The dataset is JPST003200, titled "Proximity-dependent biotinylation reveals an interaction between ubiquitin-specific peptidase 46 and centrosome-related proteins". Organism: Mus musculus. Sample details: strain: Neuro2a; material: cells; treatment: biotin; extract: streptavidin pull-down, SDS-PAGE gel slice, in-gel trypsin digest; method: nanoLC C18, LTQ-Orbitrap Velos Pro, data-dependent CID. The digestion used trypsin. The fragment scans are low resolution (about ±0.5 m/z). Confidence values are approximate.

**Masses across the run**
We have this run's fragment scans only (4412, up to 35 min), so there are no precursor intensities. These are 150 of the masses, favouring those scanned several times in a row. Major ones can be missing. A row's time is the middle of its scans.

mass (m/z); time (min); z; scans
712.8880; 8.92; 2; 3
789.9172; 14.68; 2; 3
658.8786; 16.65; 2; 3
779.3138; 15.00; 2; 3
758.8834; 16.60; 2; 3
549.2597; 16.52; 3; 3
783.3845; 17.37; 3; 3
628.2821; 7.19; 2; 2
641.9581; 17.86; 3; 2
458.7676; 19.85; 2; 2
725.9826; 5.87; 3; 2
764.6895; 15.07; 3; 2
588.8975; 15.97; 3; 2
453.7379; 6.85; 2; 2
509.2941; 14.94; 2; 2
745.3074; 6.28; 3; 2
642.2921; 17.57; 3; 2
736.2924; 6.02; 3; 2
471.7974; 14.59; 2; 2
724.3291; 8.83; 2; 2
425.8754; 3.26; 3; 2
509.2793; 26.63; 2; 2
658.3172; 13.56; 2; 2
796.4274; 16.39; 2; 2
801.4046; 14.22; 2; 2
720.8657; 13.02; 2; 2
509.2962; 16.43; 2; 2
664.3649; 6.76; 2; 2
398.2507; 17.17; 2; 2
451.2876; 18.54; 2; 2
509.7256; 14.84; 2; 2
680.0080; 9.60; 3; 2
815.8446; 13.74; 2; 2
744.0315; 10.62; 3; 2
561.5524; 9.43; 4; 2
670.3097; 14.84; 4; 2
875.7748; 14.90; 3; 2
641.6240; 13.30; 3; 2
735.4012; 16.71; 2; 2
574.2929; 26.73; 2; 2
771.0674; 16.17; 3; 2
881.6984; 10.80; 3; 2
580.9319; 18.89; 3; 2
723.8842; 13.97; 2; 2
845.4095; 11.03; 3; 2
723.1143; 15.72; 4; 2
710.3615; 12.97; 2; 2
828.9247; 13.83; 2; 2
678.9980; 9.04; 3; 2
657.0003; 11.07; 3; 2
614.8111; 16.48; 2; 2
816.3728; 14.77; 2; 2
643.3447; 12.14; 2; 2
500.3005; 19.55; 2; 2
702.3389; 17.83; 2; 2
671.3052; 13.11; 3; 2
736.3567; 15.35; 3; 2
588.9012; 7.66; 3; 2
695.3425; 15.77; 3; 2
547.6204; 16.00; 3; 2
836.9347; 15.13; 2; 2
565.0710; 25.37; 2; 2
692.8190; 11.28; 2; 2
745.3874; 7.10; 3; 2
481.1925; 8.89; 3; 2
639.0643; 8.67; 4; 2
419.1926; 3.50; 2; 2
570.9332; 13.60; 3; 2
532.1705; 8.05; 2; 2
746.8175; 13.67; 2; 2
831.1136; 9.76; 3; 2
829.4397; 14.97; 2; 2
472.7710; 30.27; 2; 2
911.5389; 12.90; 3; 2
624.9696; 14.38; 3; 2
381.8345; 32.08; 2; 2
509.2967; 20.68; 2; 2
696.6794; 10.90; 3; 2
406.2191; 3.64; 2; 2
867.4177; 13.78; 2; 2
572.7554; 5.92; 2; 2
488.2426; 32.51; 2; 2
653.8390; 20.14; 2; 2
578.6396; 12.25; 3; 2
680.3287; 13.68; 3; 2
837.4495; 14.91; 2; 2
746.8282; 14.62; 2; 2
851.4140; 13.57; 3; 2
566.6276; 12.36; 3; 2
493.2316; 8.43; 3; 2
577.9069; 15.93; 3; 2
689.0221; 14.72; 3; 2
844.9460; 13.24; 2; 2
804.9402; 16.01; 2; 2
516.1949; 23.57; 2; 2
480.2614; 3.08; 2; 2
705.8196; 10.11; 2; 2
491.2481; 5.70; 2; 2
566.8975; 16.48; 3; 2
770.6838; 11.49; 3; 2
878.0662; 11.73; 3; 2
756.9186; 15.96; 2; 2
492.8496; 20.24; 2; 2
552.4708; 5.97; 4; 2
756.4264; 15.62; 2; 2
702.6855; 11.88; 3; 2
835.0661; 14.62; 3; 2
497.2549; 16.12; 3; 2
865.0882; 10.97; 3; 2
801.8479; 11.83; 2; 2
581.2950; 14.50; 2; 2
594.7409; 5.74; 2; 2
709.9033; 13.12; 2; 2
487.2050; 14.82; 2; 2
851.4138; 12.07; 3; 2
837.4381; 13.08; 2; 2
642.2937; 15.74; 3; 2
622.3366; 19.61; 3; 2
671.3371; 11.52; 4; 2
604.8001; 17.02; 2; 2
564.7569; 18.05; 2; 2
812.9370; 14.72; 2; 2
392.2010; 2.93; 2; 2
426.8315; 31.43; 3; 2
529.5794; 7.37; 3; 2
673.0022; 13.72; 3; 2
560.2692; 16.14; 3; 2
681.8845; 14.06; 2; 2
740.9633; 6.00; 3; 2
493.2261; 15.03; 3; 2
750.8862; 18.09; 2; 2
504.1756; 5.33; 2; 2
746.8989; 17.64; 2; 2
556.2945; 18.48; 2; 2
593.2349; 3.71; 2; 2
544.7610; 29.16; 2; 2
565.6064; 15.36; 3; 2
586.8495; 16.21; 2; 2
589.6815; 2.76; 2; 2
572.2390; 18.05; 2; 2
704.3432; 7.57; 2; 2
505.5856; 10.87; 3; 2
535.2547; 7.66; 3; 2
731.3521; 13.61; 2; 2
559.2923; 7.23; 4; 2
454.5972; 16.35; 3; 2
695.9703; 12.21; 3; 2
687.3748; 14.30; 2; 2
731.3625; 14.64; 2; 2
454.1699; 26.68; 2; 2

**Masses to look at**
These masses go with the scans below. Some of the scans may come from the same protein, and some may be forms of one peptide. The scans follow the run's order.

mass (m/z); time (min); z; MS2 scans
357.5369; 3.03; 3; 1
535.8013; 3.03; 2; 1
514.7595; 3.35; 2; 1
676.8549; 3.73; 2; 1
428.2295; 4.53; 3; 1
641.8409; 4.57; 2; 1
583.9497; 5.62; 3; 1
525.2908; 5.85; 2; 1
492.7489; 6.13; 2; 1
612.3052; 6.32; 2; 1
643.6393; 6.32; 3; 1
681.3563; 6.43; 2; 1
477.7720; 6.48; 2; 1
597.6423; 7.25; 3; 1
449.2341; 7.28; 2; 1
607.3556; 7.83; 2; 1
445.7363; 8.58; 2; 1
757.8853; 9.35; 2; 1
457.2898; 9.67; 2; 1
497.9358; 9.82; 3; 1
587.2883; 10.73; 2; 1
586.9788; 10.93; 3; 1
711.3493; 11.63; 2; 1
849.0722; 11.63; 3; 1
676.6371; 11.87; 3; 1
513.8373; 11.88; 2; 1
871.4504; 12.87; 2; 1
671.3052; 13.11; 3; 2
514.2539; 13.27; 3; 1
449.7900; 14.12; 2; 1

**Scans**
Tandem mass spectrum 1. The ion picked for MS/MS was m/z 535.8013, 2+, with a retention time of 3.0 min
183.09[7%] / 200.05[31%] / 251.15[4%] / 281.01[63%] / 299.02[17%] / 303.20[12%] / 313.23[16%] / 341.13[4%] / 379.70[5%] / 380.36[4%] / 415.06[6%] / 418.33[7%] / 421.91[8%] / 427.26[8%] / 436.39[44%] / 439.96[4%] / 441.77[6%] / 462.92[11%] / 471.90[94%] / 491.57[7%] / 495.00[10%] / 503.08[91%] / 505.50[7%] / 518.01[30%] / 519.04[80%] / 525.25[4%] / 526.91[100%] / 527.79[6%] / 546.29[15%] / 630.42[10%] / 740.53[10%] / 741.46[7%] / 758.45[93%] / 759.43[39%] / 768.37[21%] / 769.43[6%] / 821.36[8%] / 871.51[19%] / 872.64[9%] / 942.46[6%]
Marked peaks: 303.20 = y2, 418.33 = y3, 546.29 = y4, 758.45 = y6, 379.70 = y6^2, 871.51 = y7, 436.39 = y7^2, 200.05 = b2, 313.23 = b3, 525.25 = b5, 768.37 = b7, 462.92 = b8^2, 427.26 = y7-H2O^2, 183.09 = b2-NH3, 526.91 = precursor-H2O^2, 759.43 = y6+i, 769.43 = b7+i, 872.64 = y7+i
Sequence: AQLPDKDRK (99%)
Protein: Acetyl-CoA carboxylase 2 (Acacb, E9Q4Z2)

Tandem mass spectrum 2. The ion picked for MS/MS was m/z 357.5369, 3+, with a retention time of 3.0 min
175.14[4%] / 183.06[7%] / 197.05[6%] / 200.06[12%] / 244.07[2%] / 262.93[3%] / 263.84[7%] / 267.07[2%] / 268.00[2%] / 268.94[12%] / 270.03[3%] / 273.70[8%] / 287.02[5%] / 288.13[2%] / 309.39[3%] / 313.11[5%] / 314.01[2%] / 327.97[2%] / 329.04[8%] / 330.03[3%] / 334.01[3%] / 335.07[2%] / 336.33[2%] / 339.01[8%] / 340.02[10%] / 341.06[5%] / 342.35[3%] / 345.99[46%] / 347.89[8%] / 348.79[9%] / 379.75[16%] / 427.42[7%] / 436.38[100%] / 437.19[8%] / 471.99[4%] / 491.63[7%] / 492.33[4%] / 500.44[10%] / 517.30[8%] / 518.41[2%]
Same neutral mass as scan 1, in a different charge state and at about the same time. Shared peaks include that scan's b2, b3, y6^2 and y7^2.
Marked peaks: 273.70 = y4^2, 379.75 = y6^2, 436.38 = y7^2, 500.44 = y8^2, 200.06 = b2, 313.11 = b3
Sequence: AQLPDKDRK (95%)
Protein: Acetyl-CoA carboxylase 2 (Acacb, E9Q4Z2)

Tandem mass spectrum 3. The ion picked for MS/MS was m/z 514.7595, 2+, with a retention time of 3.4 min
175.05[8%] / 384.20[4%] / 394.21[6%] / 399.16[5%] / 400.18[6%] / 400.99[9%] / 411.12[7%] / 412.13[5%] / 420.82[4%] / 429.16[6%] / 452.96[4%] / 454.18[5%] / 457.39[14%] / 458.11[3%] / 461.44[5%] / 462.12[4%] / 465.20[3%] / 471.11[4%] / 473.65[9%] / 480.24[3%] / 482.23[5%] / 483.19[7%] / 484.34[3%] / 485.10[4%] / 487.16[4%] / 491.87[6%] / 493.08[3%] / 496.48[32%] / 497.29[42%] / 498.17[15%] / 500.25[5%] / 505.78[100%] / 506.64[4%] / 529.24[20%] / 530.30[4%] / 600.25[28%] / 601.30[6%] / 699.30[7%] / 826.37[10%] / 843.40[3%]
Marked peaks: 175.05 = y1, 529.24 = y4, 600.25 = y5, 699.30 = y6, 843.40 = y8, 429.16 = b5, 500.25 = b6, 411.12 = b5-H2O, 482.23 = b6-H2O, 483.19 = b6-NH3, 826.37 = y8-NH3 or a9, 505.78 = precursor-H2O^2, 484.34 = b6-NH3+i, 530.30 = y4+i, 601.30 = y5+i
Sequence: ANGSVAPQER (99%)
Protein: PH domain leucine-rich repeat-containing protein phosphatase 1 (Phlpp1, Q8CHE4)

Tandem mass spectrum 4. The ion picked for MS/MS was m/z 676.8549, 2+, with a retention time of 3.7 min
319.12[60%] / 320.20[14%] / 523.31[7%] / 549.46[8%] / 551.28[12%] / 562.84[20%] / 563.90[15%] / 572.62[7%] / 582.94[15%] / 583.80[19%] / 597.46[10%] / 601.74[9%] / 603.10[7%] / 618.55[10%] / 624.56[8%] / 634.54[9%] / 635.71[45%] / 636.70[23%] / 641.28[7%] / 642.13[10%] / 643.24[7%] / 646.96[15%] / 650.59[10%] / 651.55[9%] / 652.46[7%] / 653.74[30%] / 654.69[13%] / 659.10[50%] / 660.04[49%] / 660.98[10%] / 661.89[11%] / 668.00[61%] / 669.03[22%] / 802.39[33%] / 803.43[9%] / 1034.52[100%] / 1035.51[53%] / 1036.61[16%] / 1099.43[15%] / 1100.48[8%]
Marked peaks: 319.12 = y3, 634.54 = y6, 802.39 = y8, 551.28 = b5, 1034.52 = b10, 668.00 = precursor-H2O^2, 803.43 = y8+i, 1035.51 = b10+i
Sequence: VHASRPASLDSGR (90%)
Protein: Girdin (Ccdc88a, Q5SNZ0)

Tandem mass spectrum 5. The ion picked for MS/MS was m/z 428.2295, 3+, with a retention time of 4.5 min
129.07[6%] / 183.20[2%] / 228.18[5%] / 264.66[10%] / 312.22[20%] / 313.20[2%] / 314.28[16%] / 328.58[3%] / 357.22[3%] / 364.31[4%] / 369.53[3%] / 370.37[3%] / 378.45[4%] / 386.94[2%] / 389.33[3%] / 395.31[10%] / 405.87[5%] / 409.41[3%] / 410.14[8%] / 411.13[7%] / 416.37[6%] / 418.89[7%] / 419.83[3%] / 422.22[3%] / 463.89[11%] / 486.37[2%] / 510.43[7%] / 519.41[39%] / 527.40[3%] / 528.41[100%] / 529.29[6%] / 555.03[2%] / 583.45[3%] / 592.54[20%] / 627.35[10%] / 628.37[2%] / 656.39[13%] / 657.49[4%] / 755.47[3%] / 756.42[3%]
Marked peaks: 312.22 = y2, 627.35 = y5, 314.28 = y5^2, 463.89 = y8^2, 592.54 = y10^2, 395.31 = y10^3, 228.18 = b2, 357.22 = b3, 527.40 = b5, 656.39 = b6, 755.47 = b7, 378.45 = b7^2, 486.37 = b9^2, 410.14 = y3-NH3, 519.41 = y9-H2O^2, 264.66 = b5^2 or y4^2, 528.41 = y9^2 or y4, 628.37 = y5+i, 657.49 = b6+i
Sequence: VKEGLEVTDHR (99%)
Protein: Acetyl-CoA carboxylase 2 (Acacb, E9Q4Z2)

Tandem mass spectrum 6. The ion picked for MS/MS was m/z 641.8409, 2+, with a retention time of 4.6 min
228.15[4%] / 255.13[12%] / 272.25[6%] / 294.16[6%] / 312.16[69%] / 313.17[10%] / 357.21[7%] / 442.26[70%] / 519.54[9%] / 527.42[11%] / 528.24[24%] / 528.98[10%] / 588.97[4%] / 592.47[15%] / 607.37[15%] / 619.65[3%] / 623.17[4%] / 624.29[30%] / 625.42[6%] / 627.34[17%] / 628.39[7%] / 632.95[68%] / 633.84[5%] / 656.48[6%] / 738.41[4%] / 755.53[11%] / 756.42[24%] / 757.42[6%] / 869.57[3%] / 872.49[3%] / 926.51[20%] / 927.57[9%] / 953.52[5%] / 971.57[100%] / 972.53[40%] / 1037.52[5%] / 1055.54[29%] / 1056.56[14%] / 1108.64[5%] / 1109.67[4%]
The same neutral mass as scan 5, in a different charge state and at about the same time. Recurring here: scan 5's b2, b3, b5, b6, b7, y2, y5 and y10^2.
Marked peaks: 312.16 = y2, 528.24 = y4, 627.34 = y5, 756.42 = y6, 869.57 = y7, 926.51 = y8, 1055.54 = y9, 592.47 = y10^2, 228.15 = b2, 357.21 = b3, 527.42 = b5, 656.48 = b6, 755.53 = b7, 971.57 = b9, 1108.64 = b10, 294.16 = y2-H2O, 1037.52 = y9-H2O, 519.54 = y9-H2O^2, 953.52 = b9-H2O, 632.95 = precursor-H2O^2, 757.42 = y6+i, 927.57 = y8+i, 972.53 = b9+i, 1056.56 = y9+i, 1109.67 = b10+i
Sequence: VKEGLEVTDHR (99%)
Protein: Acetyl-CoA carboxylase 2 (Acacb, E9Q4Z2)

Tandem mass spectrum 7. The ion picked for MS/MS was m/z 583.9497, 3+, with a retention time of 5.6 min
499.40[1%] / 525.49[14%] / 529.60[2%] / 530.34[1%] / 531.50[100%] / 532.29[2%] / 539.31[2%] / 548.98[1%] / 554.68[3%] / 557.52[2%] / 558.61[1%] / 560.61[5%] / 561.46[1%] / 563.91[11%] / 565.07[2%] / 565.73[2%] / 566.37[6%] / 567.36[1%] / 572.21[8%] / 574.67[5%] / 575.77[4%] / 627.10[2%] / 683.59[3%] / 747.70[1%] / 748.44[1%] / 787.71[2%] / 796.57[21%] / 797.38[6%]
Marked peaks: 683.59 = y11^2, 796.57 = y13^2, 531.50 = y13^3, 525.49 = y13-H2O^3
Sequence: ASPELNHEHTQSMLR (90%)
Protein: Acetyl-CoA carboxylase 2 (Acacb, E9Q4Z2)

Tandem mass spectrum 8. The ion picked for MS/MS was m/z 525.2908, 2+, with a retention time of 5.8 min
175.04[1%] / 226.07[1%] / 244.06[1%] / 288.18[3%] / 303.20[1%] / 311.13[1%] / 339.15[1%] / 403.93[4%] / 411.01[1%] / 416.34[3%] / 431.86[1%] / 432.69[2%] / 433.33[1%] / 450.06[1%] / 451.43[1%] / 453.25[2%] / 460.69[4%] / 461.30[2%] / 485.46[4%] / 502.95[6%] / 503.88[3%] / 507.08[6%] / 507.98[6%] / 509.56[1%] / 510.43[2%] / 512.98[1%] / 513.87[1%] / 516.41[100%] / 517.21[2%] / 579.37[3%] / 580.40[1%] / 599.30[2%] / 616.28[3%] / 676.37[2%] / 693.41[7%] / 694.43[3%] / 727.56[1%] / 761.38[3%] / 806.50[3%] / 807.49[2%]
Marked peaks: 416.34 = y3, 579.37 = y4, 693.41 = y5, 806.50 = y6, 403.93 = y6^2, 460.69 = y7^2, 616.28 = b5-H2O, 516.41 = precursor-H2O^2, 580.40 = y4+i, 694.43 = y5+i, 807.49 = y6+i
Sequence: ENINYLKR (99%)
Protein: Acetyl-CoA carboxylase 2 (Acacb, E9Q4Z2)

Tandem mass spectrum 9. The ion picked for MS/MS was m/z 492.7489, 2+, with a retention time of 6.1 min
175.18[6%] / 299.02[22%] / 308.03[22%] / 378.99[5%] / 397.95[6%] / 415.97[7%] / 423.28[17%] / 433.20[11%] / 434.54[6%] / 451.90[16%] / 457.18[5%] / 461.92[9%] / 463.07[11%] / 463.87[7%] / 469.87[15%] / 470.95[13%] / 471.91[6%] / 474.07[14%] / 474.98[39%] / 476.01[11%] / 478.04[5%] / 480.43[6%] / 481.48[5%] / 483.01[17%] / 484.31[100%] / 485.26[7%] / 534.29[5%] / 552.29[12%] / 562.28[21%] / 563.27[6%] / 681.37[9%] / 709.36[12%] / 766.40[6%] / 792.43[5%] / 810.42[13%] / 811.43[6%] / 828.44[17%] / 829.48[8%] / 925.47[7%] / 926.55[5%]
Marked peaks: 175.18 = y1, 423.28 = y3, 552.29 = y4, 681.37 = y5, 828.44 = y6, 433.20 = b3, 562.28 = b4, 709.36 = b5, 810.42 = b6, 792.43 = b6-H2O, 563.27 = b4+i, 829.48 = y6+i
Sequence: RFEEFTR (99%)
Protein: Acetyl-CoA carboxylase 2 (Acacb, E9Q4Z2)

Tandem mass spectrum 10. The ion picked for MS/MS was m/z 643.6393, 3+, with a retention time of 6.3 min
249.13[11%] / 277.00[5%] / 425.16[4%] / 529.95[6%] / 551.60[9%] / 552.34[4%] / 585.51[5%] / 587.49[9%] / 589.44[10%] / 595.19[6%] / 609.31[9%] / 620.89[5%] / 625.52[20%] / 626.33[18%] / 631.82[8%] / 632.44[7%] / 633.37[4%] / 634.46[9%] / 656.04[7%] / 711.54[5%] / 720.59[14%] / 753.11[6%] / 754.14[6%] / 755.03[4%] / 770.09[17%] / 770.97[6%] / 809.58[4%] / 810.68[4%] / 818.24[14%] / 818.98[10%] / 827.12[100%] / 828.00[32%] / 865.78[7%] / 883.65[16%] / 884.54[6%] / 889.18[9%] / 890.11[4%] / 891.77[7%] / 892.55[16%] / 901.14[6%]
Marked peaks: 425.16 = y3, 889.18 = y7, 587.49 = y9^2, 656.04 = y10^2, 720.59 = y11^2, 770.09 = y12^2, 827.12 = y13^2, 551.60 = y13^3, 883.65 = y14^2, 277.00 = b2, 753.11 = b12^2, 249.13 = a2, 890.11 = y7+i
Sequence: YLNVEHHFQQAHYDK (99%)
Protein: Acetyl-CoA carboxylase 2 (Acacb, E9Q4Z2)

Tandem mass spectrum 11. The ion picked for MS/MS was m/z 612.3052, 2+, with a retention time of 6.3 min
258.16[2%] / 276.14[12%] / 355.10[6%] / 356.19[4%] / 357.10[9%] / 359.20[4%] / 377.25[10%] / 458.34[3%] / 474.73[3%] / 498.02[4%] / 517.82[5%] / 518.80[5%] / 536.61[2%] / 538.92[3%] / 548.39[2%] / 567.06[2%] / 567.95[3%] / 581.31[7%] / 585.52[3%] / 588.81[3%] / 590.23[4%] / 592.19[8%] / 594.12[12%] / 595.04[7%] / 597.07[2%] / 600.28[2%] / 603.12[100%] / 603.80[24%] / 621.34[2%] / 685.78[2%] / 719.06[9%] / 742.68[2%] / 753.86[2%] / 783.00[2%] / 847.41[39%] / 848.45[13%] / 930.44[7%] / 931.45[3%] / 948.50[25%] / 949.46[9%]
Marked peaks: 458.34 = y4, 621.34 = y5, 847.41 = y7, 948.50 = y8, 474.73 = y8^2, 538.92 = y9^2, 276.14 = b2, 377.25 = b3, 930.44 = y8-H2O, 258.16 = b2-H2O, 359.20 = b3-H2O, 585.52 = b5-H2O, 848.45 = y7+i, 949.46 = y8+i
Sequence: FKTPEYPEGR (99%)
Protein: Acetyl-CoA carboxylase 2 (Acacb, E9Q4Z2)

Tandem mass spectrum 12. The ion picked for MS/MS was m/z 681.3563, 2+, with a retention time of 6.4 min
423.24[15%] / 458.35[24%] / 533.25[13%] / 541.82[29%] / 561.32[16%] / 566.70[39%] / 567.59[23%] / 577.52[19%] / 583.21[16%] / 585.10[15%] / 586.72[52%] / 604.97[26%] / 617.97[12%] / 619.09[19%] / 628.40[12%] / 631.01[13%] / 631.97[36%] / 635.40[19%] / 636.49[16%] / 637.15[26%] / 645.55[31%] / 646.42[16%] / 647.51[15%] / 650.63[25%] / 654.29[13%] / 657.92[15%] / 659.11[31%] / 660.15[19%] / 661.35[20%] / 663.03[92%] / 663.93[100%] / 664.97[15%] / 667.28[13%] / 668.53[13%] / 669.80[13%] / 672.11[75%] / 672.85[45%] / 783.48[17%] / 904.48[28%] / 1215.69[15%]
Marked peaks: 458.35 = y4, 783.48 = y7, 541.82 = y10^2, 577.52 = y11^2, 904.48 = b9, 1215.69 = b12, 628.40 = y6-H2O, 561.32 = b6-H2O, 672.11 = precursor-H2O^2
Sequence: [Gln->pyro-Glu]-QPAPTTHSTPTIK (99%)
Protein: HEAT repeat-containing protein 5B (Heatr5b, Q8C547)

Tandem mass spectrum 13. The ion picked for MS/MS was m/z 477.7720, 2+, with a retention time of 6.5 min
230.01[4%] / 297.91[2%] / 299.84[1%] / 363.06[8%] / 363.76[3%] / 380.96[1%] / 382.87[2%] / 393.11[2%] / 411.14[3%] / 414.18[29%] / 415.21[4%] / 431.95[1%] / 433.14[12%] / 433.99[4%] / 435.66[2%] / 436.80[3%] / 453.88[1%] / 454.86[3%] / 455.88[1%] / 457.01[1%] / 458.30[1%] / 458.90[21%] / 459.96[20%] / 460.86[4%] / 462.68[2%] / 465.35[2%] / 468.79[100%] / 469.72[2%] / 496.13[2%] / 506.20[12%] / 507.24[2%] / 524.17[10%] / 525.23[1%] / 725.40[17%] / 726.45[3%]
Marked peaks: 414.18 = y4, 725.40 = y7, 363.06 = y7^2, 230.01 = b2, 411.14 = b4-NH3, 524.17 = b5-NH3, 468.79 = precursor-H2O^2, 415.21 = y4+i, 525.23 = b5-NH3+i, 726.45 = y7+i
Sequence: QTPTLPAAR (80%)
Protein: PH domain leucine-rich repeat-containing protein phosphatase 1 (Phlpp1, Q8CHE4), if the peptide is right

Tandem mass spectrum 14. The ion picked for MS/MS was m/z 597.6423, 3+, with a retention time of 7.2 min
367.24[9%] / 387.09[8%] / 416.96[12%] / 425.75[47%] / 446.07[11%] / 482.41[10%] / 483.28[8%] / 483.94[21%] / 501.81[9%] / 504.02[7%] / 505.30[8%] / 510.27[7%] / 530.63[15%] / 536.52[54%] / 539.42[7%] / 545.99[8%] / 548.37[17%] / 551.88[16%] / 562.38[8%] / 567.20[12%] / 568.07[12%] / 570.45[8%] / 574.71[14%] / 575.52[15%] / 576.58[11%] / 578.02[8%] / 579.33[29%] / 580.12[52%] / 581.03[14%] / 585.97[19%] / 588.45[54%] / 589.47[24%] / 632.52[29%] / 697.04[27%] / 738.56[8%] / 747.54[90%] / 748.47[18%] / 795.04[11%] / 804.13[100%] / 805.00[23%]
Marked peaks: 482.41 = y9^2, 574.71 = y11^2, 632.52 = y12^2, 697.04 = y13^2, 747.54 = y14^2, 804.13 = y15^2, 536.52 = y15^3, 510.27 = b5-H2O
Sequence: AIITEDGKVN[Deamidated]GVTESTR (70%)
Protein: PH domain leucine-rich repeat-containing protein phosphatase 1 (Phlpp1, Q8CHE4), if the peptide is right

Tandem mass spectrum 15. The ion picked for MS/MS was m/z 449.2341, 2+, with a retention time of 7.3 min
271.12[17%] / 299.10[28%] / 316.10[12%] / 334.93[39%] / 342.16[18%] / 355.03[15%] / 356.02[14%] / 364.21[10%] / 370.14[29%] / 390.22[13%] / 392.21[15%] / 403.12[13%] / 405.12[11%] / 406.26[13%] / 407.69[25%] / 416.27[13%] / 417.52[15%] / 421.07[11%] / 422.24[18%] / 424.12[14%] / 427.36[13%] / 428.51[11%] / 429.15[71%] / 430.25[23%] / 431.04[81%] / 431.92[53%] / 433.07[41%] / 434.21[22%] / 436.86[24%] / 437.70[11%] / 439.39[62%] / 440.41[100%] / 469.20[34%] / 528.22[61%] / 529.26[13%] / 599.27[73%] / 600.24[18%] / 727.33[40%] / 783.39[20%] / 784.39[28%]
Marked peaks: 316.10 = y2, 429.15 = y3, 528.22 = y4, 599.27 = y5, 727.33 = y7, 364.21 = y7^2, 784.39 = y8, 299.10 = b4, 370.14 = b5, 469.20 = b6, 271.12 = a4, 342.16 = a5, 440.41 = precursor-H2O^2, 430.25 = y3+i, 529.26 = y4+i, 600.24 = y5+i
Sequence: LGGAAVLC[Carbamidomethyl]H (99%)
Protein: PH domain leucine-rich repeat-containing protein phosphatase 1 (Phlpp1, Q8CHE4)

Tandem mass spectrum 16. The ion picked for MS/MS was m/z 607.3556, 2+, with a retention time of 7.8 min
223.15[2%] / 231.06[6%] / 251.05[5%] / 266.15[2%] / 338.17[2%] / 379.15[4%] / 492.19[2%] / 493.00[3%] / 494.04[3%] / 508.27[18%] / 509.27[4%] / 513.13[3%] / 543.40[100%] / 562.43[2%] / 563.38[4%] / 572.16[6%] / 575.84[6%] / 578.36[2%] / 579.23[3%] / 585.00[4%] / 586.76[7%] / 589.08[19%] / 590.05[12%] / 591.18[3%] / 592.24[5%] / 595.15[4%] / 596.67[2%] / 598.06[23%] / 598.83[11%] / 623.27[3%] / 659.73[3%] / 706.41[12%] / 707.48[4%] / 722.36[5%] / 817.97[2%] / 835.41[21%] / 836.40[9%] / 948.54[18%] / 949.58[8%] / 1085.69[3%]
Marked peaks: 508.27 = y4, 623.27 = y5, 722.36 = y6, 835.41 = y7, 948.54 = y8, 1085.69 = y9, 543.40 = y9^2, 266.15 = b2, 379.15 = b3, 492.19 = b4, 706.41 = b6, 563.38 = a5, 598.06 = precursor-H2O^2, 509.27 = y4+i, 707.48 = b6+i, 836.40 = y7+i, 949.58 = y8+i
Sequence: KHILVDYGLR (99%)
Protein: Acetyl-CoA carboxylase 2 (Acacb, E9Q4Z2)

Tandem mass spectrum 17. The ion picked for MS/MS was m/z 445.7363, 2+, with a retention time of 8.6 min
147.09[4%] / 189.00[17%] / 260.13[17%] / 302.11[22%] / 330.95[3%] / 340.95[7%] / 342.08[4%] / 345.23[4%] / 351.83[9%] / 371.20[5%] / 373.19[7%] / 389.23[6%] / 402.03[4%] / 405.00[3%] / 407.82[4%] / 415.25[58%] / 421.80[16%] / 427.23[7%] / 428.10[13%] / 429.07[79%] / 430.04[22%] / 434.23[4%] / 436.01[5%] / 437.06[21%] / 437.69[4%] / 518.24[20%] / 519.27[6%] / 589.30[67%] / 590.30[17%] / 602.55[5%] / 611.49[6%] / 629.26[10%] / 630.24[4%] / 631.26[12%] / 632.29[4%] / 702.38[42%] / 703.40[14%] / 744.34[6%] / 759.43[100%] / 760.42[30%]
Marked peaks: 147.09 = y1, 260.13 = y2, 389.23 = y3, 518.24 = y4, 589.30 = y5, 702.38 = y6, 351.83 = y6^2, 759.43 = y7, 189.00 = b2, 302.11 = b3, 373.19 = b4, 631.26 = b6, 744.34 = b7, 345.23 = a4, 519.27 = y4+i, 590.30 = y5+i, 632.29 = b6+i, 703.40 = y6+i, 760.42 = y7+i
Sequence: MGLAEEIK (99%)
Protein: Acetyl-CoA carboxylase 2 (Acacb, E9Q4Z2)

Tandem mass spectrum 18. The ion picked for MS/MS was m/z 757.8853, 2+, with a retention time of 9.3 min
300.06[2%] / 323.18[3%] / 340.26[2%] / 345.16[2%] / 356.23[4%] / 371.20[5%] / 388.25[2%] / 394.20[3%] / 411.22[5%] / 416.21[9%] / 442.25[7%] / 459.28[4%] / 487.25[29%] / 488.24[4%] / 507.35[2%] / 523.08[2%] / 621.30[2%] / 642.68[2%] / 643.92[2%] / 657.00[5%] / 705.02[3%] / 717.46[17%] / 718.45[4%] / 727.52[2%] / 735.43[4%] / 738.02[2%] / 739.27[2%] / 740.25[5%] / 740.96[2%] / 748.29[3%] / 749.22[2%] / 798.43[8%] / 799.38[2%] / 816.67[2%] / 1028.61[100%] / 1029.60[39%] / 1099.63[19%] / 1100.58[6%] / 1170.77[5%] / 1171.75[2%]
Marked peaks: 507.35 = y5, 717.46 = y7, 1028.61 = y10, 1099.63 = y11, 1170.77 = y12, 657.00 = y14^2, 345.16 = b4, 416.21 = b5, 487.25 = b6, 798.43 = b9, 388.25 = a5, 459.28 = a6, 488.24 = b6+i, 718.45 = y7+i, 799.38 = b9+i, 1029.60 = y10+i, 1100.58 = y11+i, 1171.75 = y12+i
Sequence: AMAAAAPDVPLSTSGR (99%)
Protein: PH domain leucine-rich repeat-containing protein phosphatase 1 (Phlpp1, Q8CHE4)

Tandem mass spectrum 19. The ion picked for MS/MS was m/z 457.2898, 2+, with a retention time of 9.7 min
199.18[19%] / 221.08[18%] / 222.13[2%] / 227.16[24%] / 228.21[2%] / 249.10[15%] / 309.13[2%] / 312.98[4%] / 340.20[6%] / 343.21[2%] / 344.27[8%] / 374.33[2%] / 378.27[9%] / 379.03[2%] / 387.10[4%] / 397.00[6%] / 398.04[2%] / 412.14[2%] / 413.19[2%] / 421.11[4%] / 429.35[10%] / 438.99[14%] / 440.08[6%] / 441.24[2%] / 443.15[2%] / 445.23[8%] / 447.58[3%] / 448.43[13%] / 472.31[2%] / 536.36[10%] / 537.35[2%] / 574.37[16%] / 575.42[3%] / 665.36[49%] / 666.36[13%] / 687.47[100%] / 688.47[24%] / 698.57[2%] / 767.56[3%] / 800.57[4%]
Marked peaks: 374.33 = y3, 445.23 = y4, 574.37 = y5, 687.47 = y6, 344.27 = y6^2, 800.57 = y7, 227.16 = b2, 340.20 = b3, 767.56 = b7, 199.18 = a2, 448.43 = precursor-H2O^2, 575.42 = y5+i, 688.47 = y6+i
Sequence: LLLEAQVK (99%)
Protein: Acetyl-CoA carboxylase 2 (Acacb, E9Q4Z2)

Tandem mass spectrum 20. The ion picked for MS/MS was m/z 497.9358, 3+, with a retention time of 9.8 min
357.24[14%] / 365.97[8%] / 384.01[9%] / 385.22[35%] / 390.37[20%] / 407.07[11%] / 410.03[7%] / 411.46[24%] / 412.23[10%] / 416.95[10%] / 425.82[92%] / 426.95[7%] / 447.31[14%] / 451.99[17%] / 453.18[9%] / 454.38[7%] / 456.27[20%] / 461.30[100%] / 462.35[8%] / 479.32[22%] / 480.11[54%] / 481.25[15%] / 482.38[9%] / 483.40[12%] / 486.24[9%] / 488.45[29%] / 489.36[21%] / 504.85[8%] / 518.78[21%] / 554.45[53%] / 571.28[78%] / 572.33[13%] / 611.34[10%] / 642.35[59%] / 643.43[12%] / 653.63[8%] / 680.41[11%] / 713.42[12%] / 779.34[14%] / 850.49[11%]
Marked peaks: 385.22 = y3, 456.27 = y4, 571.28 = y5, 642.35 = y6, 713.42 = y7, 357.24 = y7^2, 407.07 = y8^2, 680.41 = b6, 779.34 = b7, 390.37 = b7^2, 850.49 = b8, 425.82 = b8^2, 461.30 = b9^2, 554.45 = b11^2, 518.78 = b10^2 or y10-H2O^2, 572.33 = y5+i, 643.43 = y6+i
Sequence: SHNVIEVAADAPLR (90%)
Protein: PH domain leucine-rich repeat-containing protein phosphatase 1 (Phlpp1, Q8CHE4)

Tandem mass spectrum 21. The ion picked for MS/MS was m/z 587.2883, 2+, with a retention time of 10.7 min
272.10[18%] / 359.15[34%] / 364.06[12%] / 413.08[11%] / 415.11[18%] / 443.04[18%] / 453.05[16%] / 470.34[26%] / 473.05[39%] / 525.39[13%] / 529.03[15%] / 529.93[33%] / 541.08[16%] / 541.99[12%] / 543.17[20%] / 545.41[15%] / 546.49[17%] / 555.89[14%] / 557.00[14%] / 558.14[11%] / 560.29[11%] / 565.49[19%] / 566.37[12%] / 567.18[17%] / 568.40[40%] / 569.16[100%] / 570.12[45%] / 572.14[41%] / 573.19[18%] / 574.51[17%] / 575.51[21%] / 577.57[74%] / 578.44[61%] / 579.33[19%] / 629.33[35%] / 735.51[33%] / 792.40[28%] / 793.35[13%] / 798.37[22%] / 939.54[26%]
Marked peaks: 272.10 = y2, 359.15 = y3, 572.14 = y5, 629.33 = y6, 792.40 = y7, 939.54 = y8, 470.34 = y8^2, 364.06 = b3-H2O, 798.37 = b7-NH3, 573.19 = y5+i, 793.35 = y7+i
Sequence: FSFYGNVSPR (99%)
Protein: Signal-induced proliferation-associated 1-like protein 2 (Sipa1l2, Q80TE4)

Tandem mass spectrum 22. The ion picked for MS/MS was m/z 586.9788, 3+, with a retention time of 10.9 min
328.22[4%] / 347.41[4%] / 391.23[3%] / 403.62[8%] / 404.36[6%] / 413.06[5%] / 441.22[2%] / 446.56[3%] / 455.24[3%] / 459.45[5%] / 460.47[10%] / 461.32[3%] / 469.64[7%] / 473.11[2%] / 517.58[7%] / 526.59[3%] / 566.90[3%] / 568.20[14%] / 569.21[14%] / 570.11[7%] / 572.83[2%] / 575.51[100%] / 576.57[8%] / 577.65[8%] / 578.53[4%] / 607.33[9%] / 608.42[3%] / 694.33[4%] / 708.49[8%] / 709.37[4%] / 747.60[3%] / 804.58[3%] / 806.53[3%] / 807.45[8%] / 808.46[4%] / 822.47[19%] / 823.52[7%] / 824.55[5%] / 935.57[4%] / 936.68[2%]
Marked peaks: 347.41 = y3, 607.33 = y5, 708.49 = y6, 822.47 = y7, 935.57 = y8, 804.58 = y7-H2O, 694.33 = b7-NH3, 460.47 = b9-H2O^2, 568.20 = b11-H2O^2 or b11-NH3^2, 608.42 = y5+i, 709.37 = y6+i, 823.52 = y7+i, 936.68 = y8+i
Sequence: QGSLHGMLINTPYVTK (90%)
Protein: Acetyl-CoA carboxylase 2 (Acacb, E9Q4Z2)

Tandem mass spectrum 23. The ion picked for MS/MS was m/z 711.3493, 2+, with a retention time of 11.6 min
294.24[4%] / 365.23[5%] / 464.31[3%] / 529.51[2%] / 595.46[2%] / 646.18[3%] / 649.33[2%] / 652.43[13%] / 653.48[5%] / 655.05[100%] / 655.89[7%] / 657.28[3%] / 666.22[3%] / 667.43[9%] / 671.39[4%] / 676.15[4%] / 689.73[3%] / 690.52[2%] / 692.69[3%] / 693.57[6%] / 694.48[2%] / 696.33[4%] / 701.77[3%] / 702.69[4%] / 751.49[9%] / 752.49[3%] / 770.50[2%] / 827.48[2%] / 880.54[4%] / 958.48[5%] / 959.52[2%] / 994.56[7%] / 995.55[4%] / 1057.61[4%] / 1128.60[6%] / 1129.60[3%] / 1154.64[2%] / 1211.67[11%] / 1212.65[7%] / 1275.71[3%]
Marked peaks: 294.24 = y2, 365.23 = y3, 464.31 = y4, 595.46 = y5, 652.43 = y6, 751.49 = y7, 880.54 = y8, 994.56 = y9, 1154.64 = y10, 1211.67 = y11, 655.05 = y12^2, 671.39 = b6, 770.50 = b7, 827.48 = b8, 958.48 = b9, 1057.61 = b10, 1128.60 = b11, 1275.71 = b12, 959.52 = b9+i, 995.55 = y9+i, 1129.60 = b11+i, 1212.65 = y11+i
Sequence: LPGC[Carbamidomethyl]NEVGMVAFK (99%)
Protein: Acetyl-CoA carboxylase 2 (Acacb, E9Q4Z2)

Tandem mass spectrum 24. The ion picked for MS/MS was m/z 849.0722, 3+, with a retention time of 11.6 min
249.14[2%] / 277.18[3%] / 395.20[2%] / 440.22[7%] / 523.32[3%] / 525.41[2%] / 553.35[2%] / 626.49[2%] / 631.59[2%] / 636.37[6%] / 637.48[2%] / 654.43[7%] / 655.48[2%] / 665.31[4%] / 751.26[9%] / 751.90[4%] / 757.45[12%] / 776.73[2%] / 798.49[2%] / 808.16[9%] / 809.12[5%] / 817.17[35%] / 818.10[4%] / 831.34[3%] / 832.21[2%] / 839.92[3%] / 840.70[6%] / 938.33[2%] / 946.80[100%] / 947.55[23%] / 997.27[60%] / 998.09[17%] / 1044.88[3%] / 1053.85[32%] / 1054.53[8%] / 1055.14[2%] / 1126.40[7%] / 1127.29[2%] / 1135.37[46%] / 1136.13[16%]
Marked peaks: 946.80 = y16^2, 997.27 = y17^2, 665.31 = y17^3, 1053.85 = y18^2, 1135.37 = y19^2, 757.45 = y19^3, 277.18 = b2, 440.22 = b3, 553.35 = b4, 654.43 = b5, 636.37 = b5-H2O, 249.14 = a2, 751.26 = b6 or y19-H2O^3, 637.48 = b5-H2O+i, 655.48 = b5+i
Sequence: YLYLTPQDYTQISSQNSVHC[Carbamidomethyl]K (90%)
Protein: Acetyl-CoA carboxylase 2 (Acacb, E9Q4Z2)

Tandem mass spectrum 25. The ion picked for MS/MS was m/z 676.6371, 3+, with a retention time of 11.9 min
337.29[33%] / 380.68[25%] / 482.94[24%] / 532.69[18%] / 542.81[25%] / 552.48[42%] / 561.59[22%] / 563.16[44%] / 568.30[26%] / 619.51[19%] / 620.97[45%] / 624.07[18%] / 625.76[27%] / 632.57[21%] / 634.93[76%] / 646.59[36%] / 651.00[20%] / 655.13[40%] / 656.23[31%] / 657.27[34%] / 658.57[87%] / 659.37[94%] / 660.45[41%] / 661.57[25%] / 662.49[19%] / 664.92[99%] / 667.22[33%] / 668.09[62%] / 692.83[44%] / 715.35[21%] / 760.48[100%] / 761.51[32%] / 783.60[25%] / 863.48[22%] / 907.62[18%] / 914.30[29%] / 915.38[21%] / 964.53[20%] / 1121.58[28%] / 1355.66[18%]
Marked peaks: 337.29 = y5^2, 760.48 = y6, 380.68 = y6^2, 907.62 = y7, 964.53 = y8, 482.94 = y8^2, 657.27 = y11^2, 568.30 = b5, 715.35 = b6, 532.69 = b9^2, 1121.58 = b10, 561.59 = b10^2, 634.93 = b11^2, 1355.66 = b12, 783.60 = b14^2, 863.48 = b15^2, 552.48 = b10-H2O^2, 625.76 = b11-H2O^2, 761.51 = y6+i
Sequence: HSTELFM[Oxidation]DSGFSPLC[Carbamidomethyl]QR (99%)
Protein: Acetyl-CoA carboxylase 2 (Acacb, E9Q4Z2)

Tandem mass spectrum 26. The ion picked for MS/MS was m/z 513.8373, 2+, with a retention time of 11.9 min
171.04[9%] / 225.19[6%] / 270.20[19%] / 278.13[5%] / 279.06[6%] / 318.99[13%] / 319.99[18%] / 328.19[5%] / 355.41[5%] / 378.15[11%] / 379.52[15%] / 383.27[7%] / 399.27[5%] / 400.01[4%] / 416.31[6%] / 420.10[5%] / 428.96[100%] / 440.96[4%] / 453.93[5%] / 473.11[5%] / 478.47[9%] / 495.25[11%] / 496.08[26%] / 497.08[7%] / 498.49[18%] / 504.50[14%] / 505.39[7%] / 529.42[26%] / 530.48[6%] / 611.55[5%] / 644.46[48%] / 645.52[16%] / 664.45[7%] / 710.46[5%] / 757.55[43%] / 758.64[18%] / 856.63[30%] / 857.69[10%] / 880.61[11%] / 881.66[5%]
Marked peaks: 416.31 = y3, 529.42 = y4, 644.46 = y5, 757.55 = y6, 379.52 = y6^2, 856.63 = y7, 428.96 = y7^2, 478.47 = y8^2, 171.04 = b2, 270.20 = b3, 383.27 = b4, 611.55 = b6, 880.61 = b8, 399.27 = y3-NH3, 530.48 = y4+i, 645.52 = y5+i, 758.64 = y6+i, 857.69 = y7+i, 881.66 = b8+i
Sequence: AVVLDLLRK (99%)
Protein: Acetyl-CoA carboxylase 2 (Acacb, E9Q4Z2)

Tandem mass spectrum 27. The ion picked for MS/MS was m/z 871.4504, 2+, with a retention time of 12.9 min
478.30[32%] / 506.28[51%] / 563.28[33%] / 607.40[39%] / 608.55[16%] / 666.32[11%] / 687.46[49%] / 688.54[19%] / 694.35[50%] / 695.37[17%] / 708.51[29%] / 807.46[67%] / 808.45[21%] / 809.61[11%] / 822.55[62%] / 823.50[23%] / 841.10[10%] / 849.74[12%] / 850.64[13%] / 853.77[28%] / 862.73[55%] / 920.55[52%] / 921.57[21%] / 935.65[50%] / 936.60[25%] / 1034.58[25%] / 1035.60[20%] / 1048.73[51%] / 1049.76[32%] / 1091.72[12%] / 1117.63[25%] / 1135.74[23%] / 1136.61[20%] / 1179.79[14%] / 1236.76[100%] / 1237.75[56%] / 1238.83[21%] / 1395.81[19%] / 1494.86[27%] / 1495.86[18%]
Compared with scan 22, this peptide measures about 17.03 Da lighter. The peaks in common include scan 22's y5, y6, y7 and y8.
Marked peaks: 607.40 = y5, 708.51 = y6, 822.55 = y7, 935.65 = y8, 1048.73 = y9, 1179.79 = y10, 1236.76 = y11, 687.46 = y12^2, 506.28 = b5, 563.28 = b6, 694.35 = b7, 807.46 = b8, 920.55 = b9, 1034.58 = b10, 1135.74 = b11, 1395.81 = b13, 1494.86 = b14, 1117.63 = b11-H2O, 478.30 = a5, 666.32 = a7, 862.73 = precursor-H2O^2, 608.55 = y5+i, 695.37 = b7+i, 808.45 = b8+i, 823.50 = y7+i, 921.57 = b9+i, 936.60 = y8+i, 1035.60 = b10+i, 1049.76 = y9+i, 1136.61 = b11+i, 1237.75 = y11+i, 1495.86 = b14+i
Sequence: [Gln->pyro-Glu]-QGSLHGMLINTPYVTK (99%)
Protein: Acetyl-CoA carboxylase 2 (Acacb, E9Q4Z2)

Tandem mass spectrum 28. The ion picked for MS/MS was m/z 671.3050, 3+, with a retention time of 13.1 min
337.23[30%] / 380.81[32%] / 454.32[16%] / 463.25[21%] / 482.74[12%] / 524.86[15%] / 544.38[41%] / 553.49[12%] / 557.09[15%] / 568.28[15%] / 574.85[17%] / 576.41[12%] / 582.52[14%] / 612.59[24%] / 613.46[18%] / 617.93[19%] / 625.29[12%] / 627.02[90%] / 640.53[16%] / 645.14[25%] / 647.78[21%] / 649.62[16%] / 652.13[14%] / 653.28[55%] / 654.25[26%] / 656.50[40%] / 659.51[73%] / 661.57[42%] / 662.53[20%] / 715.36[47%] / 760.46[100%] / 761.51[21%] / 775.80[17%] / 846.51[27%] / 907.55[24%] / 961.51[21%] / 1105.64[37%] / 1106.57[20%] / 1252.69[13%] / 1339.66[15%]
Against scan 25, this peptide measures about 16.00 Da lighter. Shared peaks include scan 25's b5, b6, y5^2, y6, y6^2, y7 and y8^2. Moved by the same mass, divided by the ion's charge: that scan's b9^2 to 524.86, b10 to 1105.64, b10^2 to 553.49, b11^2 to 627.02, b12 to 1339.66.
Marked peaks: 463.25 = y3, 576.41 = y4, 337.23 = y5^2, 760.46 = y6, 380.81 = y6^2, 907.55 = y7, 454.32 = y7^2, 482.74 = y8^2, 649.62 = y11^2, 568.28 = b5, 715.36 = b6, 846.51 = b7, 961.51 = b8, 524.86 = b9^2, 1105.64 = b10, 553.49 = b10^2, 1252.69 = b11, 627.02 = b11^2, 1339.66 = b12, 775.80 = b14^2, 574.85 = y10-H2O^2, 640.53 = y11-H2O^2, 544.38 = b10-H2O^2, 617.93 = b11-H2O^2, 661.57 = b12-H2O^2, 761.51 = y6+i, 1106.57 = b10+i
Sequence: HSTELFMDSGFSPLC[Carbamidomethyl]QR (99%)
Protein: Acetyl-CoA carboxylase 2 (Acacb, E9Q4Z2)

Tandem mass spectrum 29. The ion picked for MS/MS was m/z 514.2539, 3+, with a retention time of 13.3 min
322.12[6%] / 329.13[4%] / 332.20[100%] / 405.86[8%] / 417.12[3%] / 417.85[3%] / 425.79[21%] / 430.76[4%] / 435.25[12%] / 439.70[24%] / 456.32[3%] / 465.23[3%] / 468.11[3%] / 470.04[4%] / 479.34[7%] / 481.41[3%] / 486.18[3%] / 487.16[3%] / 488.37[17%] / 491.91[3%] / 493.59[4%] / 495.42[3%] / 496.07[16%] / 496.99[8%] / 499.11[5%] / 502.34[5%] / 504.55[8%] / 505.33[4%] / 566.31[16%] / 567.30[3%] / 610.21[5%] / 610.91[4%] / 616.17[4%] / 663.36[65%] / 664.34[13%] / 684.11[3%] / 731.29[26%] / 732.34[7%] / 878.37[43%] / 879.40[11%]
Marked peaks: 322.12 = y2, 435.25 = y3, 566.31 = y4, 663.36 = y5, 332.20 = y5^2, 405.86 = y6^2, 329.13 = b3, 487.16 = b5, 731.29 = b7, 878.37 = b8, 439.70 = b8^2, 488.37 = b9^2, 567.30 = y4+i, 664.34 = y5+i, 732.34 = b7+i, 879.40 = b8+i
Sequence: KAESAEDFPMLFR (99%)
Protein: Acetyl-CoA carboxylase 2 (Acacb, E9Q4Z2)

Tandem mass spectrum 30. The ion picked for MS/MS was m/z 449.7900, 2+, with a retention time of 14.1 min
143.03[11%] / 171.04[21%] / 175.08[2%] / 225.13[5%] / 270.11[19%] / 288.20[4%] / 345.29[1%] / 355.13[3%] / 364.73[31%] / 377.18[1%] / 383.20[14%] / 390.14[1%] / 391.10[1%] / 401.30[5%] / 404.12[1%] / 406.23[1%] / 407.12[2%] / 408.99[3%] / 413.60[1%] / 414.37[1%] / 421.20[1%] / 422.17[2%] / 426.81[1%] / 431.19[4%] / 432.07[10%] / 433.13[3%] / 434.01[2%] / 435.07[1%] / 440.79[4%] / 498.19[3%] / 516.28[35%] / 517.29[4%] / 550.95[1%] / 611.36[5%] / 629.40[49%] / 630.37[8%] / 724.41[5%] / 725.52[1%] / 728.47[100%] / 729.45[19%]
Compared with scan 26, the neutral mass is about 128.09 Da lighter. The peaks in common include scan 26's b2 and b3. Moved by the same mass: scan 26's y3 to 288.20 (y2 here), y4 to 401.30 (y3 here), y5 to 516.28 (y4 here), y6 to 629.40 (y5 here), y7 to 728.47 (y6 here).
Marked peaks: 175.08 = y1, 288.20 = y2, 401.30 = y3, 516.28 = y4, 629.40 = y5, 728.47 = y6, 364.73 = y6^2, 171.04 = b2, 270.11 = b3, 724.41 = b7, 143.03 = a2, 383.20 = b4 or y3-H2O, 440.79 = precursor-H2O^2, 517.29 = y4+i, 630.37 = y5+i, 725.52 = b7+i, 729.45 = y6+i
Sequence: AVVLDLLR (99%)
Protein: Acetyl-CoA carboxylase 2 (Acacb, E9Q4Z2)

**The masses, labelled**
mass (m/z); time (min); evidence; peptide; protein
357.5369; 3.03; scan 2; AQLPDKDRK; Acacb
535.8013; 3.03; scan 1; AQLPDKDRK; Acacb
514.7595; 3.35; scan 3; ANGSVAPQER; Phlpp1
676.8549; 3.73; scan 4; VHASRPASLDSGR; Ccdc88a
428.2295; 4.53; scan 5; VKEGLEVTDHR; Acacb
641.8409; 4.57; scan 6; VKEGLEVTDHR; Acacb
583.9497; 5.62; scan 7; ASPELNHEHTQSMLR; Acacb
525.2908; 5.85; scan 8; ENINYLKR; Acacb
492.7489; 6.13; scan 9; RFEEFTR; Acacb
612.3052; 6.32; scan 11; FKTPEYPEGR; Acacb
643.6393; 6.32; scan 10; YLNVEHHFQQAHYDK; Acacb
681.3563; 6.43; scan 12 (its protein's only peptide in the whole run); [Gln->pyro-Glu]-QPAPTTHSTPTIK; Heatr5b (rests on one peptide)
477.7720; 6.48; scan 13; QTPTLPAAR (uncertain); Phlpp1, if the peptide is right
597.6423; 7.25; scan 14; AIITEDGKVN[Deamidated]GVTESTR (uncertain); Phlpp1, if the peptide is right
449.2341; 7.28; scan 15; LGGAAVLC[Carbamidomethyl]H; Phlpp1
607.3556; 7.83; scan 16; KHILVDYGLR; Acacb
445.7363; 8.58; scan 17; MGLAEEIK; Acacb
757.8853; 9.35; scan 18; AMAAAAPDVPLSTSGR; Phlpp1
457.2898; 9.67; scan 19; LLLEAQVK; Acacb
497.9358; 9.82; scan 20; SHNVIEVAADAPLR; Phlpp1
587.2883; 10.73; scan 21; FSFYGNVSPR; Sipa1l2
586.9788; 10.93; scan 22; QGSLHGMLINTPYVTK; Acacb
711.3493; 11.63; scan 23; LPGC[Carbamidomethyl]NEVGMVAFK; Acacb
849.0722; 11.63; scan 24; YLYLTPQDYTQISSQNSVHC[Carbamidomethyl]K; Acacb
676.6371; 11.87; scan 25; HSTELFM[Oxidation]DSGFSPLC[Carbamidomethyl]QR; Acacb
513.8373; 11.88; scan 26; AVVLDLLRK; Acacb
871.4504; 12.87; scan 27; [Gln->pyro-Glu]-QGSLHGMLINTPYVTK; Acacb
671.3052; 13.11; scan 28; HSTELFMDSGFSPLC[Carbamidomethyl]QR; Acacb
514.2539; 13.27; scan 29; KAESAEDFPMLFR; Acacb
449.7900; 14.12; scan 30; AVVLDLLR; Acacb

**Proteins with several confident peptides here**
- Scans 1, 2, 5, 6, 7, 8, 9, 10, 11, 16, 17, 19, 22, 23, 24, 25, 26, 27, 28, 29 and 30: 17 peptides of Acetyl-CoA carboxylase 2 (Acacb, E9Q4Z2). These scans cover residues 456-468, 1118-1141, 1339-1355, 1364-1370, 1440-1449, 1519-1529, 1674-1689, 1752-1764, 1767-1776, 1825-1832, 1851-1871, 2255-2263, 2323-2330, 2336-2350 and 2391-2398 of its 2448 residues.
- Scans 3, 15, 18 and 20: 4 peptides of PH domain leucine-rich repeat-containing protein phosphatase 1 (Phlpp1, Q8CHE4). These scans cover residues 399-414, 1217-1225 and 1579-1602 of its 1687 residues. Scans 13 and 14 may belong here too.